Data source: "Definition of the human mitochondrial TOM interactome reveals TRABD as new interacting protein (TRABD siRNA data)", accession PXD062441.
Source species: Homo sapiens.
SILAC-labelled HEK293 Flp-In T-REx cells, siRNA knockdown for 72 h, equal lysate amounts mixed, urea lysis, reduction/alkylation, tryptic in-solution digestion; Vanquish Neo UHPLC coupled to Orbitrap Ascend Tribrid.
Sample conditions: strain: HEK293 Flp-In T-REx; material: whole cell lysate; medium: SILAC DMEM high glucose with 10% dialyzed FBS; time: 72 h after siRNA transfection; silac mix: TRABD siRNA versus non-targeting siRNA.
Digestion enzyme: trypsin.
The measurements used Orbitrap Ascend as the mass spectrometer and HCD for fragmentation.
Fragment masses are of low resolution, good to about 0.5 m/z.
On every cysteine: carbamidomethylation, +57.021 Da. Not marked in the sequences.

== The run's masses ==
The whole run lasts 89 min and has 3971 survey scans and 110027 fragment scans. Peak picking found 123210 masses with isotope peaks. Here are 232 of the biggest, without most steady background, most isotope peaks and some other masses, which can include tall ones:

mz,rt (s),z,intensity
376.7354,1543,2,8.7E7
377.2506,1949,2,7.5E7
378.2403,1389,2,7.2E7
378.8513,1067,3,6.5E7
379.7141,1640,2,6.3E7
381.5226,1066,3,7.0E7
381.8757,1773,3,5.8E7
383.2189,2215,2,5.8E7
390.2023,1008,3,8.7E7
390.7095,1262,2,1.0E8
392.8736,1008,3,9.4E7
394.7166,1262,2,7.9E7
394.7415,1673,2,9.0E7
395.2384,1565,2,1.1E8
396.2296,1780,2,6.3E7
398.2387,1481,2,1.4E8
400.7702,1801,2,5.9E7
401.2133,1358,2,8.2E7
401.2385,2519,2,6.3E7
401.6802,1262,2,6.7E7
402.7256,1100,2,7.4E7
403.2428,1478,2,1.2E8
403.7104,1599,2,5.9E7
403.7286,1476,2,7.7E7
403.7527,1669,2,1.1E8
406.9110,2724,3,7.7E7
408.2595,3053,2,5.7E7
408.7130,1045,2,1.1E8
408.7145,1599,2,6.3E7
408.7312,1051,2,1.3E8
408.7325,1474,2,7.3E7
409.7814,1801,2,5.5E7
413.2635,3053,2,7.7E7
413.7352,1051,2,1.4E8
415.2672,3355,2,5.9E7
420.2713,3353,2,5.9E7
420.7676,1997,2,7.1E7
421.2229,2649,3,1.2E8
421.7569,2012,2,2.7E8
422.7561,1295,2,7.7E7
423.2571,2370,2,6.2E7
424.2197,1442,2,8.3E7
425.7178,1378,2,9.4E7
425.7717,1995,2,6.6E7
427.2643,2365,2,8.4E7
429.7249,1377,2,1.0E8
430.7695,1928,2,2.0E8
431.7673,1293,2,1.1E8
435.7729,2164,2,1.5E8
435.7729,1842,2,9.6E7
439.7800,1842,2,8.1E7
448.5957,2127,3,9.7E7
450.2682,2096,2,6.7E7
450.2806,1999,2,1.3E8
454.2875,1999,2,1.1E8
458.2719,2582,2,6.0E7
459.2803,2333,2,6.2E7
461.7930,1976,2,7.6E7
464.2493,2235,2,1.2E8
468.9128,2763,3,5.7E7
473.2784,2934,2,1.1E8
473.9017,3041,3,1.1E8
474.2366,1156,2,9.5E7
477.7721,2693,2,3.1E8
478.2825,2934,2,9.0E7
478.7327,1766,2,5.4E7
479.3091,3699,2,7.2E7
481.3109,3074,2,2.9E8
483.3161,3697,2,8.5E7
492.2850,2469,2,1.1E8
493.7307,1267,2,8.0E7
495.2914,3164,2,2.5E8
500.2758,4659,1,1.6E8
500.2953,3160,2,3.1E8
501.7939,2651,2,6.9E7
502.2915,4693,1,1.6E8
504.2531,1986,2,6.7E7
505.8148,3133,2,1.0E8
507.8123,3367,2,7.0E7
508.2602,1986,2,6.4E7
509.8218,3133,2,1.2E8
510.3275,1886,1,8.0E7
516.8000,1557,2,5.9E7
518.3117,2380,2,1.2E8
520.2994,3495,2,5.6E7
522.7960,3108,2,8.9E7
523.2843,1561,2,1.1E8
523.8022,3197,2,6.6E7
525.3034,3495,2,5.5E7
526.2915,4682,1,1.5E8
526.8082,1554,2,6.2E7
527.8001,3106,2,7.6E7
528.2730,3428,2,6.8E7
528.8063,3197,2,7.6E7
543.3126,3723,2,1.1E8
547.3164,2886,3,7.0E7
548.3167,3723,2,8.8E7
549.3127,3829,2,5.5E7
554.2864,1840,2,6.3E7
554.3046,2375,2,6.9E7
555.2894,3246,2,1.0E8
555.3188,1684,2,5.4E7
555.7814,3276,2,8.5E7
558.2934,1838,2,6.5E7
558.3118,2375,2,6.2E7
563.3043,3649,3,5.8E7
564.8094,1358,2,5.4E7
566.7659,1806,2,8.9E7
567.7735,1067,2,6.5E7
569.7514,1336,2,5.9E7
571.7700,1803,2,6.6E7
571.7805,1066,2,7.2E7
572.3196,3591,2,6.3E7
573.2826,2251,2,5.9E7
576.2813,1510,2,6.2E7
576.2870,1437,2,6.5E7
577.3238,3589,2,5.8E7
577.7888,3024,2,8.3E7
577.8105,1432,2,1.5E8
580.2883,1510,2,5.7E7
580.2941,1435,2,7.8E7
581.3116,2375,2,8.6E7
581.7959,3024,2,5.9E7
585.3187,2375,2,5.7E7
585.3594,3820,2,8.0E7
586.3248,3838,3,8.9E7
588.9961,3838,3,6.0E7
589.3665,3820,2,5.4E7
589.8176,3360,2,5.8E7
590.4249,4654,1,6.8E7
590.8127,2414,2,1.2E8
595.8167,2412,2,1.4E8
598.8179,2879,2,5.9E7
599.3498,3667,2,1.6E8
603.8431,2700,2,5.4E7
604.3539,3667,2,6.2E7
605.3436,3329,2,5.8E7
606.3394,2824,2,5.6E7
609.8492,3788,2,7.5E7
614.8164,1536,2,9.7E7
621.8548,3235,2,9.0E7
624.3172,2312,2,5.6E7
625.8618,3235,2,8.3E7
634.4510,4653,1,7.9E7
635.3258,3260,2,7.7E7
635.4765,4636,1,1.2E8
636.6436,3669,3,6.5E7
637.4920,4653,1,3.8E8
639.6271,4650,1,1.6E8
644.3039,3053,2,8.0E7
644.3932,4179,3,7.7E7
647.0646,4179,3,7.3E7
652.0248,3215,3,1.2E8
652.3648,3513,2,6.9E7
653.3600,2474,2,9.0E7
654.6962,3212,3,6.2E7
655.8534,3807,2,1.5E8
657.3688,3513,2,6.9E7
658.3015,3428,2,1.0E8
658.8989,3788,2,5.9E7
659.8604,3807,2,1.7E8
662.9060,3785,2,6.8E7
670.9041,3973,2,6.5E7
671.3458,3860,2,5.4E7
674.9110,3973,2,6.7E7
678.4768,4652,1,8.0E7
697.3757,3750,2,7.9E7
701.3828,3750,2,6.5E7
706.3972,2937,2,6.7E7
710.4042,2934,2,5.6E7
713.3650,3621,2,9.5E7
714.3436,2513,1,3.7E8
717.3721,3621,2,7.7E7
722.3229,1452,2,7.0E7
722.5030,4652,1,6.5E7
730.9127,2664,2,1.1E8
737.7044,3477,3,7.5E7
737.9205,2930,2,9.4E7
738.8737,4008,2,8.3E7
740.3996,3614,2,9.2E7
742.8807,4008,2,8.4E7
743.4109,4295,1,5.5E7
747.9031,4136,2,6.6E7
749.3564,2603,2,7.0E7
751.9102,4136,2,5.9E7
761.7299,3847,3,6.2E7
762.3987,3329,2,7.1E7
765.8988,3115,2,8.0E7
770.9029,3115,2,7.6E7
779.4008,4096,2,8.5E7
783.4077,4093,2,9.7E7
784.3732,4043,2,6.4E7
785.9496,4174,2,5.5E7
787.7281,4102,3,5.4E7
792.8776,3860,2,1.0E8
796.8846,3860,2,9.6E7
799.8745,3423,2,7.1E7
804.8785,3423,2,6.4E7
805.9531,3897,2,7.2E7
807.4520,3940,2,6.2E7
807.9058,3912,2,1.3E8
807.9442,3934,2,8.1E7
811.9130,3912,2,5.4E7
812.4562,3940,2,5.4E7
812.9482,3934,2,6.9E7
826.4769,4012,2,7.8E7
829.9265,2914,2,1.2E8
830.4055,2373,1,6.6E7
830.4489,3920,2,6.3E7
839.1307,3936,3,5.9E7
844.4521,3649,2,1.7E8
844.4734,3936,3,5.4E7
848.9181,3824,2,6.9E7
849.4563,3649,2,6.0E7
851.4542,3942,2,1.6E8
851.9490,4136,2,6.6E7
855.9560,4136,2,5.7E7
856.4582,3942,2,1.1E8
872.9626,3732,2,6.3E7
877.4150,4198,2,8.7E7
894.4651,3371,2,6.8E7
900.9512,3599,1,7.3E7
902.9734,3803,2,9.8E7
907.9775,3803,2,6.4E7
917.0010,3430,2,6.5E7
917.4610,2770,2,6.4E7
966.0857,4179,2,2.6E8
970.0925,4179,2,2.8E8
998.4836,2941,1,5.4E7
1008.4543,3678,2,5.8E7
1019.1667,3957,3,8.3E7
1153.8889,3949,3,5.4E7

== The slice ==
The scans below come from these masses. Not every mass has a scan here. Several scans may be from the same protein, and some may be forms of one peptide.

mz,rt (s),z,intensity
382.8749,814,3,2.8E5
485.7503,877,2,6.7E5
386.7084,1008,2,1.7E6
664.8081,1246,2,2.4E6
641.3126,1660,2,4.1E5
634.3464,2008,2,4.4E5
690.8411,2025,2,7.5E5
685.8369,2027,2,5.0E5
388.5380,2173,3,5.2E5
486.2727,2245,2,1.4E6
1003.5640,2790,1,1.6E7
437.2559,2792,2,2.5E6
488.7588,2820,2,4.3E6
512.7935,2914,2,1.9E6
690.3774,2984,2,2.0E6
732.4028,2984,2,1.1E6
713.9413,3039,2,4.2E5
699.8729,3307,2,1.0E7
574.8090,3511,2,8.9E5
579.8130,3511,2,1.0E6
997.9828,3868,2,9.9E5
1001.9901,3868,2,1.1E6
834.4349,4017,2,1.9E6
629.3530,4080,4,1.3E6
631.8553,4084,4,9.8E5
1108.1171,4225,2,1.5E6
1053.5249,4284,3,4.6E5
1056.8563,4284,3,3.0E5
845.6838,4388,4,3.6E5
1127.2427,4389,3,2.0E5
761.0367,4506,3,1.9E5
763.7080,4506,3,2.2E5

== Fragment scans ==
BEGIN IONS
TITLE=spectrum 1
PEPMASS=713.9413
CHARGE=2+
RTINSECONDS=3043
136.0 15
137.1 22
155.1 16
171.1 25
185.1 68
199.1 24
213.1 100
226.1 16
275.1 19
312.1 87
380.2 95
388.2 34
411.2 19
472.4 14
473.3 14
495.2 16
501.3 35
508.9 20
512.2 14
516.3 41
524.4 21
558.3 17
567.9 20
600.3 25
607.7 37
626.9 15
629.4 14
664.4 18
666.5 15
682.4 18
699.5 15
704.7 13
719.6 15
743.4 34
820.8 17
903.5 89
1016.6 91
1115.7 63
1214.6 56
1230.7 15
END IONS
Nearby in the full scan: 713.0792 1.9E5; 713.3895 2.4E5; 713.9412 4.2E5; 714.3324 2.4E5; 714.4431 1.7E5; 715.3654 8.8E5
Putative peptide: LVVVLCNLK[Label:13C(6)15N(2)]PQK[Label:13C(6)15N(2)]
Match probability: 99%
Fragment ions:
| m/z | ion |
|---|---|
| 213.1 | b2 |
| 380.2 | y3 |
| 1016.6 | y8 |
| 903.5 | y7 |
| 312.1 | b3 |
| 185.1 | a2 |
| 1115.7 | y9 |
| 1214.6 | y10 |
| 516.3 | y4 |
| 607.7 | y10^2 |
| 743.4 | y6 |
| 137.1 | y1-H2O |
| 524.4 | b5 |
| 508.9 | y8^2 |
| 411.2 | b4 |
| 558.3 | y9^2 |
| 155.1 | y1 |
| 629.4 | y5 |

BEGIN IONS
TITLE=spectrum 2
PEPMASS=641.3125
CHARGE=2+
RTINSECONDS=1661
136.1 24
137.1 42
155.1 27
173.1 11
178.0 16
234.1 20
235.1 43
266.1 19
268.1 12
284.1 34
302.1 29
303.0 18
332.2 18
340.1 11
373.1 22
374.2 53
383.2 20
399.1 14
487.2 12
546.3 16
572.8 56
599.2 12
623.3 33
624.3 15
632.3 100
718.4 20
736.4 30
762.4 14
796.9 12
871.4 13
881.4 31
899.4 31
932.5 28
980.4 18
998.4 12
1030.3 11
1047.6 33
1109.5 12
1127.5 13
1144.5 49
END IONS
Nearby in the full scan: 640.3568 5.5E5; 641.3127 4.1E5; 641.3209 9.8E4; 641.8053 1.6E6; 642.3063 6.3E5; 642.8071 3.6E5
Putative peptide: HPDADSLYVEK[Label:13C(6)15N(2)]
Match probability: 99%
Fragment ions:
| m/z | ion |
|---|---|
| 632.3 | parent-H2O^2 |
| 572.8 | y10^2 |
| 374.2 | y6^2 |
| 1144.5 | y10 |
| 235.1 | b2 |
| 137.1 | y1-H2O |
| 284.1 | y2 |
| 1047.6 | y9 |
| 623.3 | b6 |
| 881.4 | b8-H2O |
| 899.4 | b8 |
| 736.4 | b7 |
| 932.5 | y8 |
| 155.1 | y1 |
| 136.1 | immonium Y |
| 383.2 | y3 |
| 718.4 | b7-H2O |
| 266.1 | y2-H2O |
| 332.2 | b3-H2O |
| 980.4 | b9-H2O |
| 546.3 | y4 |
| 624.3 | b6 13C |
| 1127.5 | b10 |
| 871.4 | a8 |
| 998.4 | b9 |
| 1109.5 | b10-H2O |

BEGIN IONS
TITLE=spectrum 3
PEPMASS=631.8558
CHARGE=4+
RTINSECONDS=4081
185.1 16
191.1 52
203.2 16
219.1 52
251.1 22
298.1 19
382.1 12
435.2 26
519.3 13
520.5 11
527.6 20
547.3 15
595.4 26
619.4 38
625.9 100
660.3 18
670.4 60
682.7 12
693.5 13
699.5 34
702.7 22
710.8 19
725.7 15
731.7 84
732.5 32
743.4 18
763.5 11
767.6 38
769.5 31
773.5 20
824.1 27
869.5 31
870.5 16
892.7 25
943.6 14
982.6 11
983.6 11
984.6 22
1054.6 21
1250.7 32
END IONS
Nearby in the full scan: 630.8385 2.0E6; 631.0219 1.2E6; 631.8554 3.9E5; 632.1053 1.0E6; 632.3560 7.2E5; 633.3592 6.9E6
Putative peptide: FALPSPQHILGLPVGQHIYLSAR[Label:13C(6)15N(4)]
Match probability: 99%
Fragment ions:
| m/z | ion |
|---|---|
| 625.9 | y11^2 |
| 731.7 | y20^3 |
| 670.4 | y18^3 |
| 191.1 | a2 |
| 219.1 | b2 |
| 619.4 | y5 |
| 767.6 | y14^2 |
| 699.5 | y19^3 |
| 732.5 | y6 |
| 1250.7 | y11 |
| 869.5 | y7 |
| 769.5 | y21^3 |
| 824.1 | y15^2 |
| 435.2 | y7^2 |
| 595.4 | b6-H2O |
| 892.7 | y16^2 |
| 1054.6 | y9 |
| 710.8 | y13^2 |
| 870.5 | y7 13C |
| 185.1 | y1 |
| 682.7 | y12^2 |

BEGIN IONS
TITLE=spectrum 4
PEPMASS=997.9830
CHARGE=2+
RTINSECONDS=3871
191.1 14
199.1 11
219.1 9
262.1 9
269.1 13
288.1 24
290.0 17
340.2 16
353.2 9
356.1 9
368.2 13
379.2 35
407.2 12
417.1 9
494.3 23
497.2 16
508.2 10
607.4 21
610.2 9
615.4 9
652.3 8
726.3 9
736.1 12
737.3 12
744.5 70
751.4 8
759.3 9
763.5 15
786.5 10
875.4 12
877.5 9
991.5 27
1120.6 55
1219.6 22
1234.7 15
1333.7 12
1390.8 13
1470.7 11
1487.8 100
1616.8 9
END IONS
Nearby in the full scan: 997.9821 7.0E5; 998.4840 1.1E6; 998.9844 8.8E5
Putative peptide: AFCEPGNVENNGVLSFIK
Match probability: 99%
Fragment ions:
| m/z | ion |
|---|---|
| 1487.8 | y14 |
| 744.5 | y14^2 |
| 1120.6 | y10 |
| 379.2 | b3 |
| 991.5 | y9 |
| 494.3 | y4 |
| 1219.6 | y11 |
| 607.4 | y5 |
| 763.5 | y7 |
| 191.1 | a2 |
| 1390.8 | y13 |
| 1333.7 | y12 |
| 875.4 | b8 |
| 407.2 | y3 |
| 1470.7 | y14-NH3 |
| 508.2 | b4 |
| 1616.8 | y15 |
| 219.1 | b2 |
| 877.5 | y8 |
| 610.2 | y11^2 |
| 759.3 | b7-NH3 |

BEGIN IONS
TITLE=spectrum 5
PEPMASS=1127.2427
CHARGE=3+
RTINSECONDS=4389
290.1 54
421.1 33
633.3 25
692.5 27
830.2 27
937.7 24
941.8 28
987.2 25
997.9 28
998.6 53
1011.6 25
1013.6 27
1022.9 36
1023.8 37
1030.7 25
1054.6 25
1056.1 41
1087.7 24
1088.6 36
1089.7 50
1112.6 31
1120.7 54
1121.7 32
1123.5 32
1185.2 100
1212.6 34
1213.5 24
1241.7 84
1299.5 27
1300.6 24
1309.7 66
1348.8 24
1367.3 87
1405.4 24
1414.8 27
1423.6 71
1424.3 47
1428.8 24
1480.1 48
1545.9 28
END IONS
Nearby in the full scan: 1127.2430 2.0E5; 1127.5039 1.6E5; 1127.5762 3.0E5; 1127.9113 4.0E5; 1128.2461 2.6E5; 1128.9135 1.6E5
Putative peptide: AFAMIIDK[Label:13C(6)15N(2)]LEEDISSSMTNSTAASR[Label:13C(6)15N(4)]PPVTLR[Label:13C(6)15N(4)]
Match probability: 90%
Fragment ions:
| m/z | ion |
|---|---|
| 1185.2 | y22^2 |
| 1367.3 | y25^2 |
| 1241.7 | y23^2 |
| 1423.6 | y26^2 |
| 1309.7 | y24^2 |
| 1120.7 | y21^2 |
| 290.1 | b3 |
| 998.6 | y19^2 |
| 1480.1 | y27^2 |
| 1056.1 | y20^2 |
| 421.1 | b4 |
| 1545.9 | y28^2 |
| 941.8 | y18^2 |
| 692.5 | y6 |
| 1414.8 | y26-H2O^2 |
| 987.2 | b18-H2O^2 or y27^3 |
| 1054.6 | y29^3 |
| 1011.6 | b9 |
| 1087.7 | y10 |

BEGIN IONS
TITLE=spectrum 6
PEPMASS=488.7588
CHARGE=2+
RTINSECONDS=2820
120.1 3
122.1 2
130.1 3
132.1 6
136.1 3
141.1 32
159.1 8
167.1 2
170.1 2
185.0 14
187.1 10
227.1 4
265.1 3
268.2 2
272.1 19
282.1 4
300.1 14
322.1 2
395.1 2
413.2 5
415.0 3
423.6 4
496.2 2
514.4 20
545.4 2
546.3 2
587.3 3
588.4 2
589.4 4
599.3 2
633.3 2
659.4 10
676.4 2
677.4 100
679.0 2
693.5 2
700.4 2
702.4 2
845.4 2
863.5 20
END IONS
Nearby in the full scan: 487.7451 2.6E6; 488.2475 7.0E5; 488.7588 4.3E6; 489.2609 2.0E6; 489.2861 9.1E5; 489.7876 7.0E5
Putative peptide: LWYTLDR[Label:13C(6)15N(4)]
Match probability: 99%
Fragment ions:
| m/z | ion |
|---|---|
| 677.4 | y5 or b5 |
| 863.5 | y6 |
| 514.4 | y4 |
| 272.1 | a2 |
| 185.0 | y1 |
| 300.1 | y2 or b2 |
| 659.4 | b5-H2O or y5-H2O |
| 159.1 | immonium W |
| 413.2 | y3 |
| 136.1 | immonium Y |
| 845.4 | y6-H2O |
| 546.3 | b4-H2O |
| 395.1 | y3-H2O |
| 167.1 | y1-H2O |

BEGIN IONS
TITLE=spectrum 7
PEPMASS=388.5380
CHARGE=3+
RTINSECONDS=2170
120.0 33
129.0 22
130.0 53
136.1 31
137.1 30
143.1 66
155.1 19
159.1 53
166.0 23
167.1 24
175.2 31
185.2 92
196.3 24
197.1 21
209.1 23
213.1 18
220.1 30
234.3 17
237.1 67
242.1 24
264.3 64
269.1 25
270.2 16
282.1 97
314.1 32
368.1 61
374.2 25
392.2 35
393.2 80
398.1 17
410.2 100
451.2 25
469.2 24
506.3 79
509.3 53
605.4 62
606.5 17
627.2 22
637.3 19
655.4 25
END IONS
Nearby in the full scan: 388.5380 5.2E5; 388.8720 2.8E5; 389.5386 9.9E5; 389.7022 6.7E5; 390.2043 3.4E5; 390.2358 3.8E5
Putative peptide: VHMTWVQPR[Label:13C(6)15N(4)]
Match probability: 99%
Fragment ions:
| m/z | ion |
|---|---|
| 410.2 | y3 |
| 282.1 | y2 |
| 185.2 | y1 |
| 237.1 | b2 |
| 368.1 | b3 |
| 509.3 | y4 |
| 159.1 | immonium W |
| 392.2 | y3-H2O |
| 451.2 | b4-H2O |
| 655.4 | b5 |
| 469.2 | b4 |
| 167.1 | y1-H2O |
| 209.1 | a2 |
| 637.3 | b5-H2O |

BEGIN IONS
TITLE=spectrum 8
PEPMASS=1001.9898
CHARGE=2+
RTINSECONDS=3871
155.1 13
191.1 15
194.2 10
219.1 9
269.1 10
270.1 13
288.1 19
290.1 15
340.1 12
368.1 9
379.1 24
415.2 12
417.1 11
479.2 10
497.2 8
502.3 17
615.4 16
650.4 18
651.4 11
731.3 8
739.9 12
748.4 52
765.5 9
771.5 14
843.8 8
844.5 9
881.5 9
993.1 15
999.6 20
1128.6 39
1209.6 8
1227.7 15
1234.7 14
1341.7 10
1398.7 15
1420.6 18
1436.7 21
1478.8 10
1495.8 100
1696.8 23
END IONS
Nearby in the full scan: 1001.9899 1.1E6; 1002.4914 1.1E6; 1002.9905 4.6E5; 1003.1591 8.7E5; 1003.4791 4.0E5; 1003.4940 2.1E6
Compared with scan 4, the neutral mass is about 8.01 Da heavier. Shared peaks include that scan's b2 and b3. Moved by the same mass: that scan's y3 to 415.2, y4 to 502.3, y5 to 615.4, y7 to 771.5, y9 to 999.6.
Putative peptide: AFCEPGNVENNGVLSFIK[Label:13C(6)15N(2)]
Match probability: 99%
Fragment ions:
| m/z | ion |
|---|---|
| 1495.8 | y14 |
| 748.4 | y14^2 |
| 1128.6 | y10 |
| 379.1 | b3 |
| 999.6 | y9 |
| 502.3 | y4 |
| 615.4 | y5 |
| 1227.7 | y11 |
| 1398.7 | y13 |
| 993.1 | parent-H2O^2 |
| 191.1 | a2 |
| 771.5 | y7 |
| 155.1 | y1 |
| 415.2 | y3 |
| 1341.7 | y12 |
| 1478.8 | y14-NH3 |
| 219.1 | b2 |
| 1209.6 | y11-H2O |

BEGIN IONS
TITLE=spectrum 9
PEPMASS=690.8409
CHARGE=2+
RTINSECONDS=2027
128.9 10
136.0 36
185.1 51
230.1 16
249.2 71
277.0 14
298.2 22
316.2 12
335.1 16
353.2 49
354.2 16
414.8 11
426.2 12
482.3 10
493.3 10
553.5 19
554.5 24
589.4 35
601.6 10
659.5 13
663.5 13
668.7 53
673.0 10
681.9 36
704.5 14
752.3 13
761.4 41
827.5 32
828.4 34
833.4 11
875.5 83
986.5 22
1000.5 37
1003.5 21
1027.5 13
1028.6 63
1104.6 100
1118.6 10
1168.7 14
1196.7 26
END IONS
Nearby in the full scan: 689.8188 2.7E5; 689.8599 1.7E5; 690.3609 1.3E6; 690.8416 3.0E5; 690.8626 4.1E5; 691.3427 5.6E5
Putative peptide: YITQNGDYQLR[Label:13C(6)15N(4)]
Match probability: 99%
Fragment ions:
| m/z | ion |
|---|---|
| 1104.6 | y9 |
| 875.5 | y7 |
| 249.2 | a2 |
| 185.1 | y1 |
| 761.4 | y6 |
| 681.9 | parent-H2O^2 |
| 589.4 | y4 |
| 1196.7 | b10 |
| 298.2 | y2 |
| 986.5 | y8-NH3 |
| 1003.5 | y8 |
| 277.0 | b2 |
| 1168.7 | a10 |
| 704.5 | y5 |
| 659.5 | b6-H2O |
| 426.2 | y3 |
| 493.3 | y8-H2O^2 |

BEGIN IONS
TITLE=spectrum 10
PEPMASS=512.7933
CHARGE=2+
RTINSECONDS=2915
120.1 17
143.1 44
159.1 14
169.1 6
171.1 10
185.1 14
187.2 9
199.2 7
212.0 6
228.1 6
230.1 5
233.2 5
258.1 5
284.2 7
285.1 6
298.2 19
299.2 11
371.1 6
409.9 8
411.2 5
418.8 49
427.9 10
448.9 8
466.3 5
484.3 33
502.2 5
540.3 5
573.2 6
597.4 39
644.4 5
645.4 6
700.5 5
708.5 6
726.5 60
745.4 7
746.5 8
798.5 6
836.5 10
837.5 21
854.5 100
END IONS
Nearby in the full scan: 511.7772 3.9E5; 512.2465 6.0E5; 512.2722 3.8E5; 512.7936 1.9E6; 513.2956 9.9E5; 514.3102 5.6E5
Putative peptide: AVQELWLR[Label:13C(6)15N(4)]
Match probability: 99%
Fragment ions:
| m/z | ion |
|---|---|
| 854.5 | y6 |
| 726.5 | y5 |
| 418.8 | y6-H2O^2 |
| 143.1 | a2 |
| 597.4 | y4 |
| 484.3 | y3 |
| 837.5 | y6-NH3 |
| 298.2 | y2 |
| 185.1 | y1 |
| 159.1 | immonium W |
| 299.2 | b3 |
| 171.1 | b2 |
| 427.9 | y6^2 |
| 836.5 | y6-H2O |
| 708.5 | y5-H2O |
| 466.3 | y3-H2O |
| 411.2 | b4-NH3 |

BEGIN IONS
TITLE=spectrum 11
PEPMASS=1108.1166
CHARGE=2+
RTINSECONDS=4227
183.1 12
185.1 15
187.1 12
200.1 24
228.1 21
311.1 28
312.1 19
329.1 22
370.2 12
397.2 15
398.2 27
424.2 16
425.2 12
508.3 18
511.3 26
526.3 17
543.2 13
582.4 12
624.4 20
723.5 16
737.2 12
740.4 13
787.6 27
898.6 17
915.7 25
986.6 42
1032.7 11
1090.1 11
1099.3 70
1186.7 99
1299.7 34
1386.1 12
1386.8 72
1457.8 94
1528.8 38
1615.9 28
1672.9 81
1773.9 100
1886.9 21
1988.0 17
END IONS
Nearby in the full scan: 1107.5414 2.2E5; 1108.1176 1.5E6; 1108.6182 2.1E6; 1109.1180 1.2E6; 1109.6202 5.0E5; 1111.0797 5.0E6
Putative peptide: QVTITGSAASISLAQYLINVR[Label:13C(6)15N(4)]
Match probability: 99%
Fragment ions:
| m/z | ion |
|---|---|
| 1773.9 | y17 |
| 1186.7 | y10 |
| 1457.8 | y13 |
| 1672.9 | y16 |
| 1386.8 | y12 |
| 1099.3 | parent-H2O^2 |
| 986.6 | y8 |
| 1528.8 | y14 |
| 1299.7 | y11 |
| 1615.9 | y15 |
| 311.1 | b3-H2O |
| 787.6 | y6 |
| 398.2 | y3 |
| 511.3 | y4 |
| 915.7 | y7 |
| 200.1 | a2 |
| 329.1 | b3 |
| 228.1 | b2 |
| 1886.9 | y18 |
| 624.4 | y5 |
| 526.3 | b5-NH3 |
| 898.6 | y7-NH3 or b10-H2O |
| 1988.0 | y19 |
| 424.2 | b4-H2O |
| 185.1 | y1 |
| 740.4 | b8-H2O |
| 543.2 | b5 |
| 582.4 | b6-H2O |

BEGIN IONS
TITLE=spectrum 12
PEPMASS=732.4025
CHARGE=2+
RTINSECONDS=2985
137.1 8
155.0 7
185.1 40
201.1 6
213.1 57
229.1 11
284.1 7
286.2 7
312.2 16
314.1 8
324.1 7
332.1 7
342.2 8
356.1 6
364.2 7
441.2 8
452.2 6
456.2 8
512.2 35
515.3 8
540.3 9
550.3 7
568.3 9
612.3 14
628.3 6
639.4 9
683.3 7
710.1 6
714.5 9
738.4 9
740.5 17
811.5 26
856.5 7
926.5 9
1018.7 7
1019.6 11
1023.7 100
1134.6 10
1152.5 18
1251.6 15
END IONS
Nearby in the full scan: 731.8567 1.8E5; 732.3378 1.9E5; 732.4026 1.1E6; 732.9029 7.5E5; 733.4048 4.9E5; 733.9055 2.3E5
Putative peptide: VLVEPDAGAGVAVMK[Label:13C(6)15N(2)]
Match probability: 99%
Fragment ions:
| m/z | ion |
|---|---|
| 1023.7 | y11 |
| 213.1 | b2 |
| 185.1 | a2 |
| 512.2 | y11^2 |
| 811.5 | y9 |
| 1152.5 | y12 |
| 740.5 | y8 |
| 312.2 | b3 |
| 1251.6 | y13 |
| 612.3 | y6 |
| 1134.6 | y12-H2O |
| 926.5 | y10 |
| 456.2 | y4 |
| 441.2 | b4 |
| 137.1 | y1-H2O |
| 342.2 | y7^2 |
| 683.3 | y7 |
| 284.1 | a3 |
| 155.0 | y1 |
| 286.2 | y2 |

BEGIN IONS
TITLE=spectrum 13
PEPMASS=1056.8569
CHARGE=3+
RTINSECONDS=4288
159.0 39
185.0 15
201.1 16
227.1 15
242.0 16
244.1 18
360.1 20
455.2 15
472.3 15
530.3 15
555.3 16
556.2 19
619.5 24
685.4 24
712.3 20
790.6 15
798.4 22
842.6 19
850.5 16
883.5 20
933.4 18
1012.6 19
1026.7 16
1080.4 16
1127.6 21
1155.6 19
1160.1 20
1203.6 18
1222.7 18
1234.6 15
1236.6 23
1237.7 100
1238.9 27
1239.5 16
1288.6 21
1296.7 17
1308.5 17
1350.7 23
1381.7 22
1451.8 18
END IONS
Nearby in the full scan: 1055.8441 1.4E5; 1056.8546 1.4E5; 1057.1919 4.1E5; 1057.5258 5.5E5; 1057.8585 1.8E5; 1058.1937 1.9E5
Putative peptide: GYWGLDASAQTTSHELTIPNDLIGCIIGR[Label:13C(6)15N(4)]
Match probability: 90%
Fragment ions:
| m/z | ion |
|---|---|
| 1237.7 | y11 |
| 159.0 | immonium W |
| 1238.9 | y11 13C |
| 619.5 | y11^2 |
| 685.4 | y6 |
| 1350.7 | y12 |
| 1381.7 | y26^2 |
| 798.4 | y7 |
| 1160.1 | y21^2 |
| 1203.6 | y22^2 |
| 1451.8 | y13 |
| 1296.7 | y24^2 |
| 1239.5 | y23^2 |
| 242.0 | y2 |
| 1026.7 | y9 |
| 850.5 | b8 or b16-H2O^2 |
| 1234.6 | b12-NH3 |
| 185.0 | y1 |

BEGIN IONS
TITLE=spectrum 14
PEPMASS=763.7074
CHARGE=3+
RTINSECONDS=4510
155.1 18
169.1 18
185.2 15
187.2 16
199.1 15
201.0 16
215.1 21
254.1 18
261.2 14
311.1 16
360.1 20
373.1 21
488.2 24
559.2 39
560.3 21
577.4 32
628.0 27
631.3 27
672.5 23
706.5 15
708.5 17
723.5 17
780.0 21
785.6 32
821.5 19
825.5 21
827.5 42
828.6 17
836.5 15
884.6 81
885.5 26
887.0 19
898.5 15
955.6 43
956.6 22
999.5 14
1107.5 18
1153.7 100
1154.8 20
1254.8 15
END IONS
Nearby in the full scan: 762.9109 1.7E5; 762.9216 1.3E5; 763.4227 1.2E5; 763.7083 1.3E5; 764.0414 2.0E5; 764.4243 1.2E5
Putative peptide: AGCEVTILFADLHAYLDNMK[Label:13C(6)15N(2)]
Match probability: 85%
Fragment ions:
| m/z | ion |
|---|---|
| 780.0 | y13^2 |
| 887.0 | y15^2 |
| 155.1 | y1 |
| 723.5 | y12^2 |
| 836.5 | y14^2 |
| 999.5 | y8 |
| 261.2 | a3 |

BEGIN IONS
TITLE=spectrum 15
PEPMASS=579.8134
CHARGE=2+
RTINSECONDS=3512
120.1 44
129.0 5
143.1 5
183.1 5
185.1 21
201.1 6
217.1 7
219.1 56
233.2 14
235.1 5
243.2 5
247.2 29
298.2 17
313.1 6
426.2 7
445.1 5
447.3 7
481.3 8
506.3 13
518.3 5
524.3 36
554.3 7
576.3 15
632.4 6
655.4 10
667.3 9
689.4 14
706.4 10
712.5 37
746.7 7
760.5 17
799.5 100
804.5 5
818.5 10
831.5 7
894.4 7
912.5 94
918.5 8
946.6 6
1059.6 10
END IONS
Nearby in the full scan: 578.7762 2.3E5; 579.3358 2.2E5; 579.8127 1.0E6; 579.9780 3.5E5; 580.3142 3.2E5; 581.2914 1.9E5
Putative peptide: VFLSGMPELR[Label:13C(6)15N(4)]
Match probability: 99%
Fragment ions:
| m/z | ion |
|---|---|
| 799.5 | y7 |
| 912.5 | y8 |
| 219.1 | a2 |
| 120.1 | immonium F |
| 712.5 | y6 |
| 524.3 | y4 |
| 247.2 | b2 |
| 185.1 | y1 |
| 298.2 | y2 |
| 506.3 | y4-H2O |
| 655.4 | y5 |
| 1059.6 | y9 |
| 447.3 | b4 |
| 894.4 | y8-H2O |
| 946.6 | a9 |

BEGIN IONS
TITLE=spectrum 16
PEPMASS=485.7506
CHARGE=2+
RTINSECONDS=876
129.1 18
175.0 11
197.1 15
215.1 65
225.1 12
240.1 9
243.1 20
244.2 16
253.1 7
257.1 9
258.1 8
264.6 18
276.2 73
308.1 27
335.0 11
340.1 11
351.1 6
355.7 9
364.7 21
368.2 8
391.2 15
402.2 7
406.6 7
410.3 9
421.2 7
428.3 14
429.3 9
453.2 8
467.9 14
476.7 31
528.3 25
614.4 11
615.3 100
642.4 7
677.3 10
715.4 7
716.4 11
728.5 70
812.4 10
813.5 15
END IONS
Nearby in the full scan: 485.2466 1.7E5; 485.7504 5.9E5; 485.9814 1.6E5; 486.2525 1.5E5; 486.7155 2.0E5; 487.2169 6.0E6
Putative peptide: EIISHDTR
Match probability: 99%
Fragment ions:
| m/z | ion |
|---|---|
| 615.3 | y5 |
| 276.2 | y2 |
| 728.5 | y6 |
| 215.1 | a2 |
| 476.7 | parent-H2O^2 |
| 308.1 | y5^2 |
| 528.3 | y4 |
| 364.7 | y6^2 |
| 243.1 | b2 |
| 264.6 | y4^2 |
| 391.2 | y3 |
| 225.1 | b2-H2O |
| 175.0 | y1 |
| 677.3 | b6-H2O |
| 421.2 | y7^2 |

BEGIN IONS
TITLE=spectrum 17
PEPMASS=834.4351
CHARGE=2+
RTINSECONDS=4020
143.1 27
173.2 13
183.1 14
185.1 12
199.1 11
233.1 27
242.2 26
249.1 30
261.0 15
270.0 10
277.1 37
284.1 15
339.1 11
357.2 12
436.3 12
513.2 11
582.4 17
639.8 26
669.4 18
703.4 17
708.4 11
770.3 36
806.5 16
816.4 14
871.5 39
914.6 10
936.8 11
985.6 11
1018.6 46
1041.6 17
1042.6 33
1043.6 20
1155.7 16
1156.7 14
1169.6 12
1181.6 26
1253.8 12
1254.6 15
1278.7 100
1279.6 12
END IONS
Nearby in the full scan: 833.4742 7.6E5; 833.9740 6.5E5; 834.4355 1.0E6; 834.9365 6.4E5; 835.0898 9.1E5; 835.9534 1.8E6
Putative peptide: FEIPYFTTSGIQVR[Label:13C(6)15N(4)]
Match probability: 99%
Fragment ions:
| m/z | ion |
|---|---|
| 1278.7 | y11 |
| 1018.6 | y9 |
| 871.5 | y8 |
| 277.1 | b2 |
| 770.3 | y7 |
| 249.1 | a2 |
| 639.8 | y11^2 |
| 1181.6 | y10 |
| 669.4 | y6 |
| 582.4 | y5 |
| 284.1 | y2 |
| 185.1 | y1 |
| 436.3 | y8^2 |
| 1279.6 | y11 13C |

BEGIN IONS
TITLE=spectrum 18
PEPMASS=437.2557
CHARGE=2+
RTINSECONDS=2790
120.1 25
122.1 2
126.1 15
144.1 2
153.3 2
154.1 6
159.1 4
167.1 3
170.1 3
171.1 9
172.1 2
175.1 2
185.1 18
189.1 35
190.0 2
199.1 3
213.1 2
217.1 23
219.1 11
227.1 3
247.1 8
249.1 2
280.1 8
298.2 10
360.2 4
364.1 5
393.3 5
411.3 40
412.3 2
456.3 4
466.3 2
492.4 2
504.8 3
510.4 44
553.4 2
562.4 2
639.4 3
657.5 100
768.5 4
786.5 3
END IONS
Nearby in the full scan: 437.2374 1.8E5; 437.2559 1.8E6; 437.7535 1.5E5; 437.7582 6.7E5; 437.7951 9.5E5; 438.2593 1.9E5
Putative peptide: SEFVILR[Label:13C(6)15N(4)]
Match probability: 99%
Fragment ions:
| m/z | ion |
|---|---|
| 657.5 | y5 |
| 510.4 | y4 |
| 411.3 | y3 |
| 189.1 | a2 |
| 120.1 | immonium F |
| 217.1 | b2 |
| 185.1 | y1 |
| 298.2 | y2 |
| 280.1 | y2-H2O |
| 364.1 | b3 |
| 393.3 | y3-H2O |
| 768.5 | y6-H2O |
| 786.5 | y6 |
| 167.1 | y1-H2O |
| 199.1 | b2-H2O |
| 639.4 | y5-H2O |
| 412.3 | y3 13C |

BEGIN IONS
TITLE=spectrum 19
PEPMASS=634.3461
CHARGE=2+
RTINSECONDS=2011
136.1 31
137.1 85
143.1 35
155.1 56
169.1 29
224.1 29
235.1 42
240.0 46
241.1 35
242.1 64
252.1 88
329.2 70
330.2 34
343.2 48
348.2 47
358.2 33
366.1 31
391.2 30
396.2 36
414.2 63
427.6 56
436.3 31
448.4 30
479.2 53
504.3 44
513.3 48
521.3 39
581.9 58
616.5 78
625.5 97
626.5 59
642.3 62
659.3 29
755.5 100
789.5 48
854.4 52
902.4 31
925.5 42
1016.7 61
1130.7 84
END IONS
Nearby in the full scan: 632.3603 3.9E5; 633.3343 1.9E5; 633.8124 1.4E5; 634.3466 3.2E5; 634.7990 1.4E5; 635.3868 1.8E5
Putative peptide: HNNLYLVATSK[Label:13C(6)15N(2)]
Match probability: 99%
Fragment ions:
| m/z | ion |
|---|---|
| 755.5 | b6 |
| 625.5 | parent-H2O^2 |
| 252.1 | b2 |
| 137.1 | y1-H2O |
| 1130.7 | y10 |
| 242.1 | y2 |
| 414.2 | y4 |
| 642.3 | b5 |
| 1016.7 | y9 |
| 155.1 | y1 |
| 479.2 | b4 |
| 854.4 | b7 |
| 789.5 | y7 |
| 513.3 | y5 |
| 343.2 | y3 |
| 348.2 | b3-H2O |
| 235.1 | b2-NH3 |
| 925.5 | b8 |
| 366.1 | b3 |
| 136.1 | immonium Y |
| 902.4 | y8 |
| 224.1 | a2 |

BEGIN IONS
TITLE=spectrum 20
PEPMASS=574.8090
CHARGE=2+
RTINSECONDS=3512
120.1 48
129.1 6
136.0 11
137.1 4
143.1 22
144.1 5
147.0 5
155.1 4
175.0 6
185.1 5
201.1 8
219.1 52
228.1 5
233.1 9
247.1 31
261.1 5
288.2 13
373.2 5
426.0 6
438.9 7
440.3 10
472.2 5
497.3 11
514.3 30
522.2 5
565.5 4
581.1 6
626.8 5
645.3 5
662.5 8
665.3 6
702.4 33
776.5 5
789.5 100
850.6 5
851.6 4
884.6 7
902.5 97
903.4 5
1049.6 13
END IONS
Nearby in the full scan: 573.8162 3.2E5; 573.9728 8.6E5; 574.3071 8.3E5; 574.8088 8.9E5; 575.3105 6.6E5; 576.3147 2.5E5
Against scan 15, this peptide measures about 10.01 Da lighter. Recurring here: that scan's b2. Moved by the same mass: scan 15's y1 to 175.0, y2 to 288.2, y4 to 514.3, y5 to 645.3, y6 to 702.4.
Putative peptide: VFLSGMPELR
Match probability: 99%
Fragment ions:
| m/z | ion |
|---|---|
| 789.5 | y7 |
| 902.5 | y8 |
| 219.1 | a2 |
| 120.1 | immonium F |
| 702.4 | y6 |
| 247.1 | b2 |
| 514.3 | y4 |
| 288.2 | y2 |
| 1049.6 | y9 |
| 497.3 | y4-NH3 |
| 884.6 | y8-H2O |
| 175.0 | y1 |
| 645.3 | y5 |
| 903.4 | y8 13C |

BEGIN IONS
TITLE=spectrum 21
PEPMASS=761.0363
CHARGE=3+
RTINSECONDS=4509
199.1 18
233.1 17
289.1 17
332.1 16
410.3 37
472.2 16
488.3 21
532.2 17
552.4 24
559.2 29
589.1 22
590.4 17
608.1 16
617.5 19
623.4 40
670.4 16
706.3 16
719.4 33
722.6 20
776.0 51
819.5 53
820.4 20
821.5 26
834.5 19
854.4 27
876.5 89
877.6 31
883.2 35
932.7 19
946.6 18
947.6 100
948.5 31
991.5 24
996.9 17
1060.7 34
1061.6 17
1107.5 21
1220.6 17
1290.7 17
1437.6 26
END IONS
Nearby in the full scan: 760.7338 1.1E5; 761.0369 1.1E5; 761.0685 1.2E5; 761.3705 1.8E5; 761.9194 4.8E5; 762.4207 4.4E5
Relative to scan 14, this peptide measures about 8.01 Da lighter. Shifted by that mass, divided by the ion's charge: that scan's y12^2 to 719.4, y13^2 to 776.0, y15^2 to 883.2.
Putative peptide: AGCEVTILFADLHAYLDNMK
Match probability: 90%
Fragment ions:
| m/z | ion |
|---|---|
| 776.0 | y13^2 |
| 883.2 | y15^2 |
| 719.4 | y12^2 |
| 854.4 | y7 |
| 1437.6 | y12 |
| 991.5 | y8 or b9 |
| 589.1 | y15^3 or b11^2 |
| 932.7 | y16^2 |
| 289.1 | b3 |
| 590.4 | a6 |
| 532.2 | b10^2 |
| 996.9 | y17^2 |
| 1290.7 | y11 or b12 |

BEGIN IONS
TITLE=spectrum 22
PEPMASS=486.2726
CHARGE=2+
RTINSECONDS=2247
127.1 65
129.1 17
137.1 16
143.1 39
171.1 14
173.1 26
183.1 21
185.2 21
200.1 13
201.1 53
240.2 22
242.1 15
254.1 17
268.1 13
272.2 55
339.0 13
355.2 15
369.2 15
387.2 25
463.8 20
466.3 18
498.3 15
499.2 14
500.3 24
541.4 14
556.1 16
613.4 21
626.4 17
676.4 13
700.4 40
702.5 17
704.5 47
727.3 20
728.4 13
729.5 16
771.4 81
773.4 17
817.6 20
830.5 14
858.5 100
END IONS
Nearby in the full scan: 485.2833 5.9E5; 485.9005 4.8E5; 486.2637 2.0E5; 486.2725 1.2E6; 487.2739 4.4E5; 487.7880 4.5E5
Putative peptide: ISASLLDSR[Label:13C(6)15N(4)]
Match probability: 99%
Fragment ions:
| m/z | ion |
|---|---|
| 858.5 | y8 |
| 771.4 | y7 |
| 272.2 | y2 or b3 |
| 201.1 | b2 |
| 700.4 | y6 |
| 173.1 | a2 |
| 387.2 | y3 |
| 500.3 | y4 |
| 183.1 | b2-H2O |
| 185.2 | y1 |
| 613.4 | y5 |
| 254.1 | b3-H2O or y2-H2O |
| 369.2 | y3-H2O |

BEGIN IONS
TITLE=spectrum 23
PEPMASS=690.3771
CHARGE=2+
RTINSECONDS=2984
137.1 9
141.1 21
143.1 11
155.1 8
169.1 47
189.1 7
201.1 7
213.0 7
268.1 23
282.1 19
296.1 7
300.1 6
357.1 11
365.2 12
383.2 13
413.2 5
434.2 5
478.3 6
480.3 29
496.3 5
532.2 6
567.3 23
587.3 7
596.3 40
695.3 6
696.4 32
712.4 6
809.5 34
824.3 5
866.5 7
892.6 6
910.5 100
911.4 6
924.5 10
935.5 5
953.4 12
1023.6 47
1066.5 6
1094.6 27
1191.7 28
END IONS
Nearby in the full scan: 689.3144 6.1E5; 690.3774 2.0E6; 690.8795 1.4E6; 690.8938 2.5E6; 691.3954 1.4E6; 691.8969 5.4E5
Putative peptide: STPAITLESPDIK[Label:13C(6)15N(2)]
Match probability: 99%
Fragment ions:
| m/z | ion |
|---|---|
| 910.5 | y8 |
| 1023.6 | y9 |
| 596.3 | y11^2 |
| 809.5 | y7 |
| 696.4 | y6 |
| 480.3 | y4 |
| 1191.7 | y11 |
| 1094.6 | y10 |
| 567.3 | y5 |
| 268.1 | b3-H2O or y2 |
| 383.2 | y3 |
| 365.2 | y3-H2O |
| 357.1 | b4 |
| 137.1 | y1-H2O |
| 155.1 | y1 |
| 587.3 | y11-H2O^2 |
| 189.1 | b2 |
| 911.4 | y8 13C |
| 892.6 | y8-H2O |

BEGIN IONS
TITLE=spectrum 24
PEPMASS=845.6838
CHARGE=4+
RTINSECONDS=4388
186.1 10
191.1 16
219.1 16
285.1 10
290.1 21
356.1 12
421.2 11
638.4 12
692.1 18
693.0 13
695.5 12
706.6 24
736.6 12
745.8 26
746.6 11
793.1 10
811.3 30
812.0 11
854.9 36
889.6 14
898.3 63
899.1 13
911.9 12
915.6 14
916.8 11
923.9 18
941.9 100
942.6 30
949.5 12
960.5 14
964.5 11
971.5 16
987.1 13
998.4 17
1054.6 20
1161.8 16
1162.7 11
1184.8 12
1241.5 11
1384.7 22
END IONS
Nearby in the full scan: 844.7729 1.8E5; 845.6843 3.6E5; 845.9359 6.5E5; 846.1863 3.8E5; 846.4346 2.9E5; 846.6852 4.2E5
Same neutral mass as scan 5, in a different charge state and at about the same time. Recurring here: scan 5's b3, b4, y18^2, y19^2, y23^2 and y29^3.
Putative peptide: AFAMIIDK[Label:13C(6)15N(2)]LEEDISSSMTNSTAASR[Label:13C(6)15N(4)]PPVTLR[Label:13C(6)15N(4)]
Match probability: 99%
Fragment ions:
| m/z | ion |
|---|---|
| 941.9 | y18^2 |
| 898.3 | y17^2 or b8 |
| 854.9 | y16^2 |
| 811.3 | y15^2 |
| 1384.7 | b12 |
| 290.1 | b3 |
| 1054.6 | y29^3 |
| 998.4 | y19^2 |
| 191.1 | a2 |
| 219.1 | b2 |
| 889.6 | y17-H2O^2 |
| 911.9 | y25^3 |
| 695.5 | y13^2 |
| 949.5 | y26^3 |
| 638.4 | y12^2 |
| 1241.5 | y23^2 |
| 421.2 | b4 |
| 793.1 | b14^2 |

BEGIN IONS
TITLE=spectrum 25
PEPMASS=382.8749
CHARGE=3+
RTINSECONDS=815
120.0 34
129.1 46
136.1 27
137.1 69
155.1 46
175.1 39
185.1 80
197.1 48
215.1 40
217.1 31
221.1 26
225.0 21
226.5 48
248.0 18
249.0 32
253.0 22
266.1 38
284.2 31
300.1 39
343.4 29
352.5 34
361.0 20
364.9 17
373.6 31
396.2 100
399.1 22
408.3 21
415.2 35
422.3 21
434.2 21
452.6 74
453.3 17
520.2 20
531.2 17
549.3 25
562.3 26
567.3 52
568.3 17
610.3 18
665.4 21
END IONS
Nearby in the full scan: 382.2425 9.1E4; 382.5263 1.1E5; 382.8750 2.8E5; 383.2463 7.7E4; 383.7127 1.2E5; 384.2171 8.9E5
Putative peptide: EIISHDTR[Label:13C(6)15N(4)]R[Label:13C(6)15N(4)]
Match probability: 99%
Fragment ions:
| m/z | ion |
|---|---|
| 396.2 | y6^2 |
| 185.1 | y1 |
| 452.6 | y7^2 or y3 |
| 567.3 | y4 |
| 215.1 | a2 |
| 284.2 | y4^2 |
| 562.3 | b5-H2O |
| 399.1 | b7^2 |
| 434.2 | y3-H2O |
| 568.3 | y4 13C |

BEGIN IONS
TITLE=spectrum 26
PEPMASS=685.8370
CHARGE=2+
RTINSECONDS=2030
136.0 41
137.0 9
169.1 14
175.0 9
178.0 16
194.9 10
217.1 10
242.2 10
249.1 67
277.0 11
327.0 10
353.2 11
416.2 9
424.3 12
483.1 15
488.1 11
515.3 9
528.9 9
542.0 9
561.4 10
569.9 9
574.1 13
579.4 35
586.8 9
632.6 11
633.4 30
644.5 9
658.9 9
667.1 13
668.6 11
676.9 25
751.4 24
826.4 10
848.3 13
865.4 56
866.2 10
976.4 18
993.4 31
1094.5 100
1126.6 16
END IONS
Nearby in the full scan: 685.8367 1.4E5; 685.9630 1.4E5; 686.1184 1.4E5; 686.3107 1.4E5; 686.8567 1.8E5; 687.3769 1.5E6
Against scan 9, the neutral mass is about 10.01 Da lighter. Recurring here: that scan's b2. Moved by the same mass: that scan's y1 to 175.0, y3 to 416.2, y4 to 579.4, y6 to 751.4, y7 to 865.4.
Putative peptide: YITQNGDYQLR
Match probability: 99%
Fragment ions:
| m/z | ion |
|---|---|
| 1094.5 | y9 |
| 249.1 | a2 |
| 865.4 | y7 |
| 579.4 | y4 |
| 993.4 | y8 |
| 676.9 | parent-H2O^2 |
| 751.4 | y6 |
| 976.4 | y8-NH3 |
| 848.3 | y7-NH3 |
| 277.0 | b2 |
| 488.1 | b4-H2O or y8-H2O^2 |
| 866.2 | y7 13C |
| 561.4 | y4-H2O |
| 175.0 | y1 |
| 416.2 | y3 |

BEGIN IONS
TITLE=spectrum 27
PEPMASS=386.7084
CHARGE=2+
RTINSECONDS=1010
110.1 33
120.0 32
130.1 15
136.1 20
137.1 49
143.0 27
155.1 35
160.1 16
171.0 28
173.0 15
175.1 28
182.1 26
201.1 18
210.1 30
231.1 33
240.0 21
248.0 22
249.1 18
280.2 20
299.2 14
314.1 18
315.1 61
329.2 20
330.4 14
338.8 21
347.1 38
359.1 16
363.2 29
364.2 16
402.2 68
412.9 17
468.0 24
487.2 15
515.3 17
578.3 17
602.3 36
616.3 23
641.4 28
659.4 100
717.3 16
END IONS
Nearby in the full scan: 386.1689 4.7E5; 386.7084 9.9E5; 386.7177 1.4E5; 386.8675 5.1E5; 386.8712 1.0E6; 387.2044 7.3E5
Putative peptide: LGSISCK[Label:13C(6)15N(2)]
Match probability: 99%
Fragment ions:
| m/z | ion |
|---|---|
| 659.4 | y6 |
| 402.2 | y3 |
| 315.1 | y2 |
| 137.1 | y1-H2O |
| 602.3 | y5 |
| 155.1 | y1 |
| 171.0 | b2 |
| 143.0 | a2 |
| 240.0 | b3-H2O |
| 515.3 | y4 |

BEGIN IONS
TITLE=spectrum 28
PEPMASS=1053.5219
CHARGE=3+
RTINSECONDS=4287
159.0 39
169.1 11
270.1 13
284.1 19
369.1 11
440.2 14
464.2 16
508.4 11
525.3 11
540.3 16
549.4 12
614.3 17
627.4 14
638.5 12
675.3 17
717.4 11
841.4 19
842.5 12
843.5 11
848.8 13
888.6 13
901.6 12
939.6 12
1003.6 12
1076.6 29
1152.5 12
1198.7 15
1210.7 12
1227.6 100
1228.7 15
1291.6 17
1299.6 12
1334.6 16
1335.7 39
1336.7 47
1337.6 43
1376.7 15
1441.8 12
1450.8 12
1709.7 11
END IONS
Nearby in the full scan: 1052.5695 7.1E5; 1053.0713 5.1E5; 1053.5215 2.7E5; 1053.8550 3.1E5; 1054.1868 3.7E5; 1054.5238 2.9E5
Relative to scan 13, the neutral mass is about 10.01 Da lighter. Moved by the same mass, divided by the ion's charge: scan 13's y6 to 675.3, y11 to 1227.6, y11^2 to 614.3, y13 to 1441.8, y22^2 to 1198.7.
Putative peptide: GYWGLDASAQTTSHELTIPNDLIGCIIGR
Match probability: 90%
Fragment ions:
| m/z | ion |
|---|---|
| 1227.6 | y11 |
| 159.0 | immonium W |
| 675.3 | y6 |
| 1291.6 | y24^2 |
| 614.3 | y11^2 |
| 464.2 | b4 |
| 1198.7 | y22^2 |
| 1376.7 | y26^2 |
| 1228.7 | y11 13C |
| 440.2 | y4-H2O |
| 1441.8 | y13 |
| 901.6 | y8 |
| 1210.7 | y11-NH3 |
| 549.4 | a5 |
| 525.3 | b10^2 |

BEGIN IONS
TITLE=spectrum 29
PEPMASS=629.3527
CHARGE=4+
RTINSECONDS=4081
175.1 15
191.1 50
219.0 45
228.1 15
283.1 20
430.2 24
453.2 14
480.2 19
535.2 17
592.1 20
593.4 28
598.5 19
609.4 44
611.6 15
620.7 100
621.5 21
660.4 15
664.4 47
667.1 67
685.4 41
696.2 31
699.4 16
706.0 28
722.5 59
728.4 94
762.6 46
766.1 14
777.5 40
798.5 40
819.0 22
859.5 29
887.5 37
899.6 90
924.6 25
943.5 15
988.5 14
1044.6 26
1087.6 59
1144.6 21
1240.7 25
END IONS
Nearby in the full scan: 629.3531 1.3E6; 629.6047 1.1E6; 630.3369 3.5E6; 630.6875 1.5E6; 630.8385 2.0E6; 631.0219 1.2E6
Compared with scan 3, this peptide measures about 10.01 Da lighter. The peaks in common include that scan's b2. Moved by the same mass, divided by the ion's charge: that scan's y1 to 175.1, y5 to 609.4, y6 to 722.5, y7 to 859.5, y7^2 to 430.2.
Putative peptide: FALPSPQHILGLPVGQHIYLSAR
Match probability: 99%
Fragment ions:
| m/z | ion |
|---|---|
| 620.7 | y11^2 |
| 728.4 | b20^3 or y20^3 |
| 667.1 | y18^3 |
| 1087.6 | b10-NH3 |
| 722.5 | y6 |
| 191.1 | a2 |
| 762.6 | y14^2 |
| 219.0 | b2 |
| 609.4 | y5 |
| 887.5 | y16^2 |
| 696.2 | y19^3 |
| 859.5 | y7 |
| 706.0 | y13^2 |
| 1044.6 | y9 |
| 1240.7 | y11 |
| 430.2 | y7^2 |
| 819.0 | y15^2 |
| 1144.6 | b11-NH3 |
| 592.1 | y16^3 |
| 598.5 | b17^3 |
| 228.1 | y2-H2O |
| 175.1 | y1 |

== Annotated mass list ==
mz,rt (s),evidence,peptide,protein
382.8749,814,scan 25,EIISHDTR[Label:13C(6)15N(4)]R[Label:13C(6)15N(4)],CYB5R3
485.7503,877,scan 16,EIISHDTR,CYB5R3
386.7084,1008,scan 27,LGSISCK[Label:13C(6)15N(2)],YARS1
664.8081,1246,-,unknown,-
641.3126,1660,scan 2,HPDADSLYVEK[Label:13C(6)15N(2)],YARS1
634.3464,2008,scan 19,HNNLYLVATSK[Label:13C(6)15N(2)],AP1M1
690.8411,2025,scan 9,YITQNGDYQLR[Label:13C(6)15N(4)],AP1M1
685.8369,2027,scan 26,YITQNGDYQLR,AP1M1
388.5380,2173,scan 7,VHMTWVQPR[Label:13C(6)15N(4)],PSMD13
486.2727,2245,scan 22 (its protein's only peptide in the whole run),ISASLLDSR[Label:13C(6)15N(4)],EMC8 (rests on one peptide)
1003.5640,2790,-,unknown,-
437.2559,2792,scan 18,SEFVILR[Label:13C(6)15N(4)],YARS1
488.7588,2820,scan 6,LWYTLDR[Label:13C(6)15N(4)],CYB5R3 (or a close relative)
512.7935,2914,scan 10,AVQELWLR[Label:13C(6)15N(4)],ECI1
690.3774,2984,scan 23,STPAITLESPDIK[Label:13C(6)15N(2)],CYB5R3
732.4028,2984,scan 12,VLVEPDAGAGVAVMK[Label:13C(6)15N(2)],ECI1
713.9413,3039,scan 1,LVVVLCNLK[Label:13C(6)15N(2)]PQK[Label:13C(6)15N(2)],YARS1
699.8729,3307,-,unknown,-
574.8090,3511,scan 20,VFLSGMPELR,AP1M1 (or a close relative)
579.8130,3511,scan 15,VFLSGMPELR[Label:13C(6)15N(4)],AP1M1 (or a close relative)
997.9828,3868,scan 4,AFCEPGNVENNGVLSFIK,YARS1
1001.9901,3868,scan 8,AFCEPGNVENNGVLSFIK[Label:13C(6)15N(2)],YARS1
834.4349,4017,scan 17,FEIPYFTTSGIQVR[Label:13C(6)15N(4)],AP1M1
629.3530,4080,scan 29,FALPSPQHILGLPVGQHIYLSAR,CYB5R3
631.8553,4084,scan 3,FALPSPQHILGLPVGQHIYLSAR[Label:13C(6)15N(4)],CYB5R3
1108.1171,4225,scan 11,QVTITGSAASISLAQYLINVR[Label:13C(6)15N(4)],PCBP2
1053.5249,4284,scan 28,GYWGLDASAQTTSHELTIPNDLIGCIIGR,PCBP2
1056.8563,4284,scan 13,GYWGLDASAQTTSHELTIPNDLIGCIIGR[Label:13C(6)15N(4)],PCBP2
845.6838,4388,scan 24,AFAMIIDK[Label:13C(6)15N(2)]LEEDISSSMTNSTAASR[Label:13C(6)15N(4)]PPVTLR[Label:13C(6)15N(4)],PCBP2
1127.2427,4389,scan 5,AFAMIIDK[Label:13C(6)15N(2)]LEEDISSSMTNSTAASR[Label:13C(6)15N(4)]PPVTLR[Label:13C(6)15N(4)],PCBP2
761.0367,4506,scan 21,AGCEVTILFADLHAYLDNMK,YARS1
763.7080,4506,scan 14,AGCEVTILFADLHAYLDNMK[Label:13C(6)15N(2)],YARS1

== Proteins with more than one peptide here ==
- Scans 1, 2, 4, 8, 14, 18, 21 and 27: 6 peptides of Tyrosine--tRNA ligase, cytoplasmic (YARS1, P54577). These scans cover residues 65-84, 248-265, 273-279, 381-391, 419-430 and 514-520 of its 528 residues.
- Scans 3, 6, 16, 23, 25 and 29: 5 peptides of NADH-cytochrome b5 reductase 3 (CYB5R3, P00387). These scans cover residues 30-42, 51-59, 62-84 and 235-241 of its 301 residues. 1 of the peptides could also come from a close relative.
- Scans 5, 11, 13, 24 and 28: 3 peptides of Poly(rC)-binding protein 2 (PCBP2, Q15366). These scans cover residues 71-101, 277-305 and 334-354 of its 365 residues.
- Scans 9, 15, 17, 19, 20 and 26: 4 peptides of AP-1 complex subunit mu-1 (AP1M1, Q9BXS5). These scans cover residues 62-72, 202-211, 380-393 and 411-421 of its 423 residues. 1 of the peptides could also come from a close relative.
- Scans 10 and 12: 2 peptides of Enoyl-CoA delta isomerase 1, mitochondrial (ECI1, P42126). These scans cover residues 47-61 and 127-134 of its 302 residues.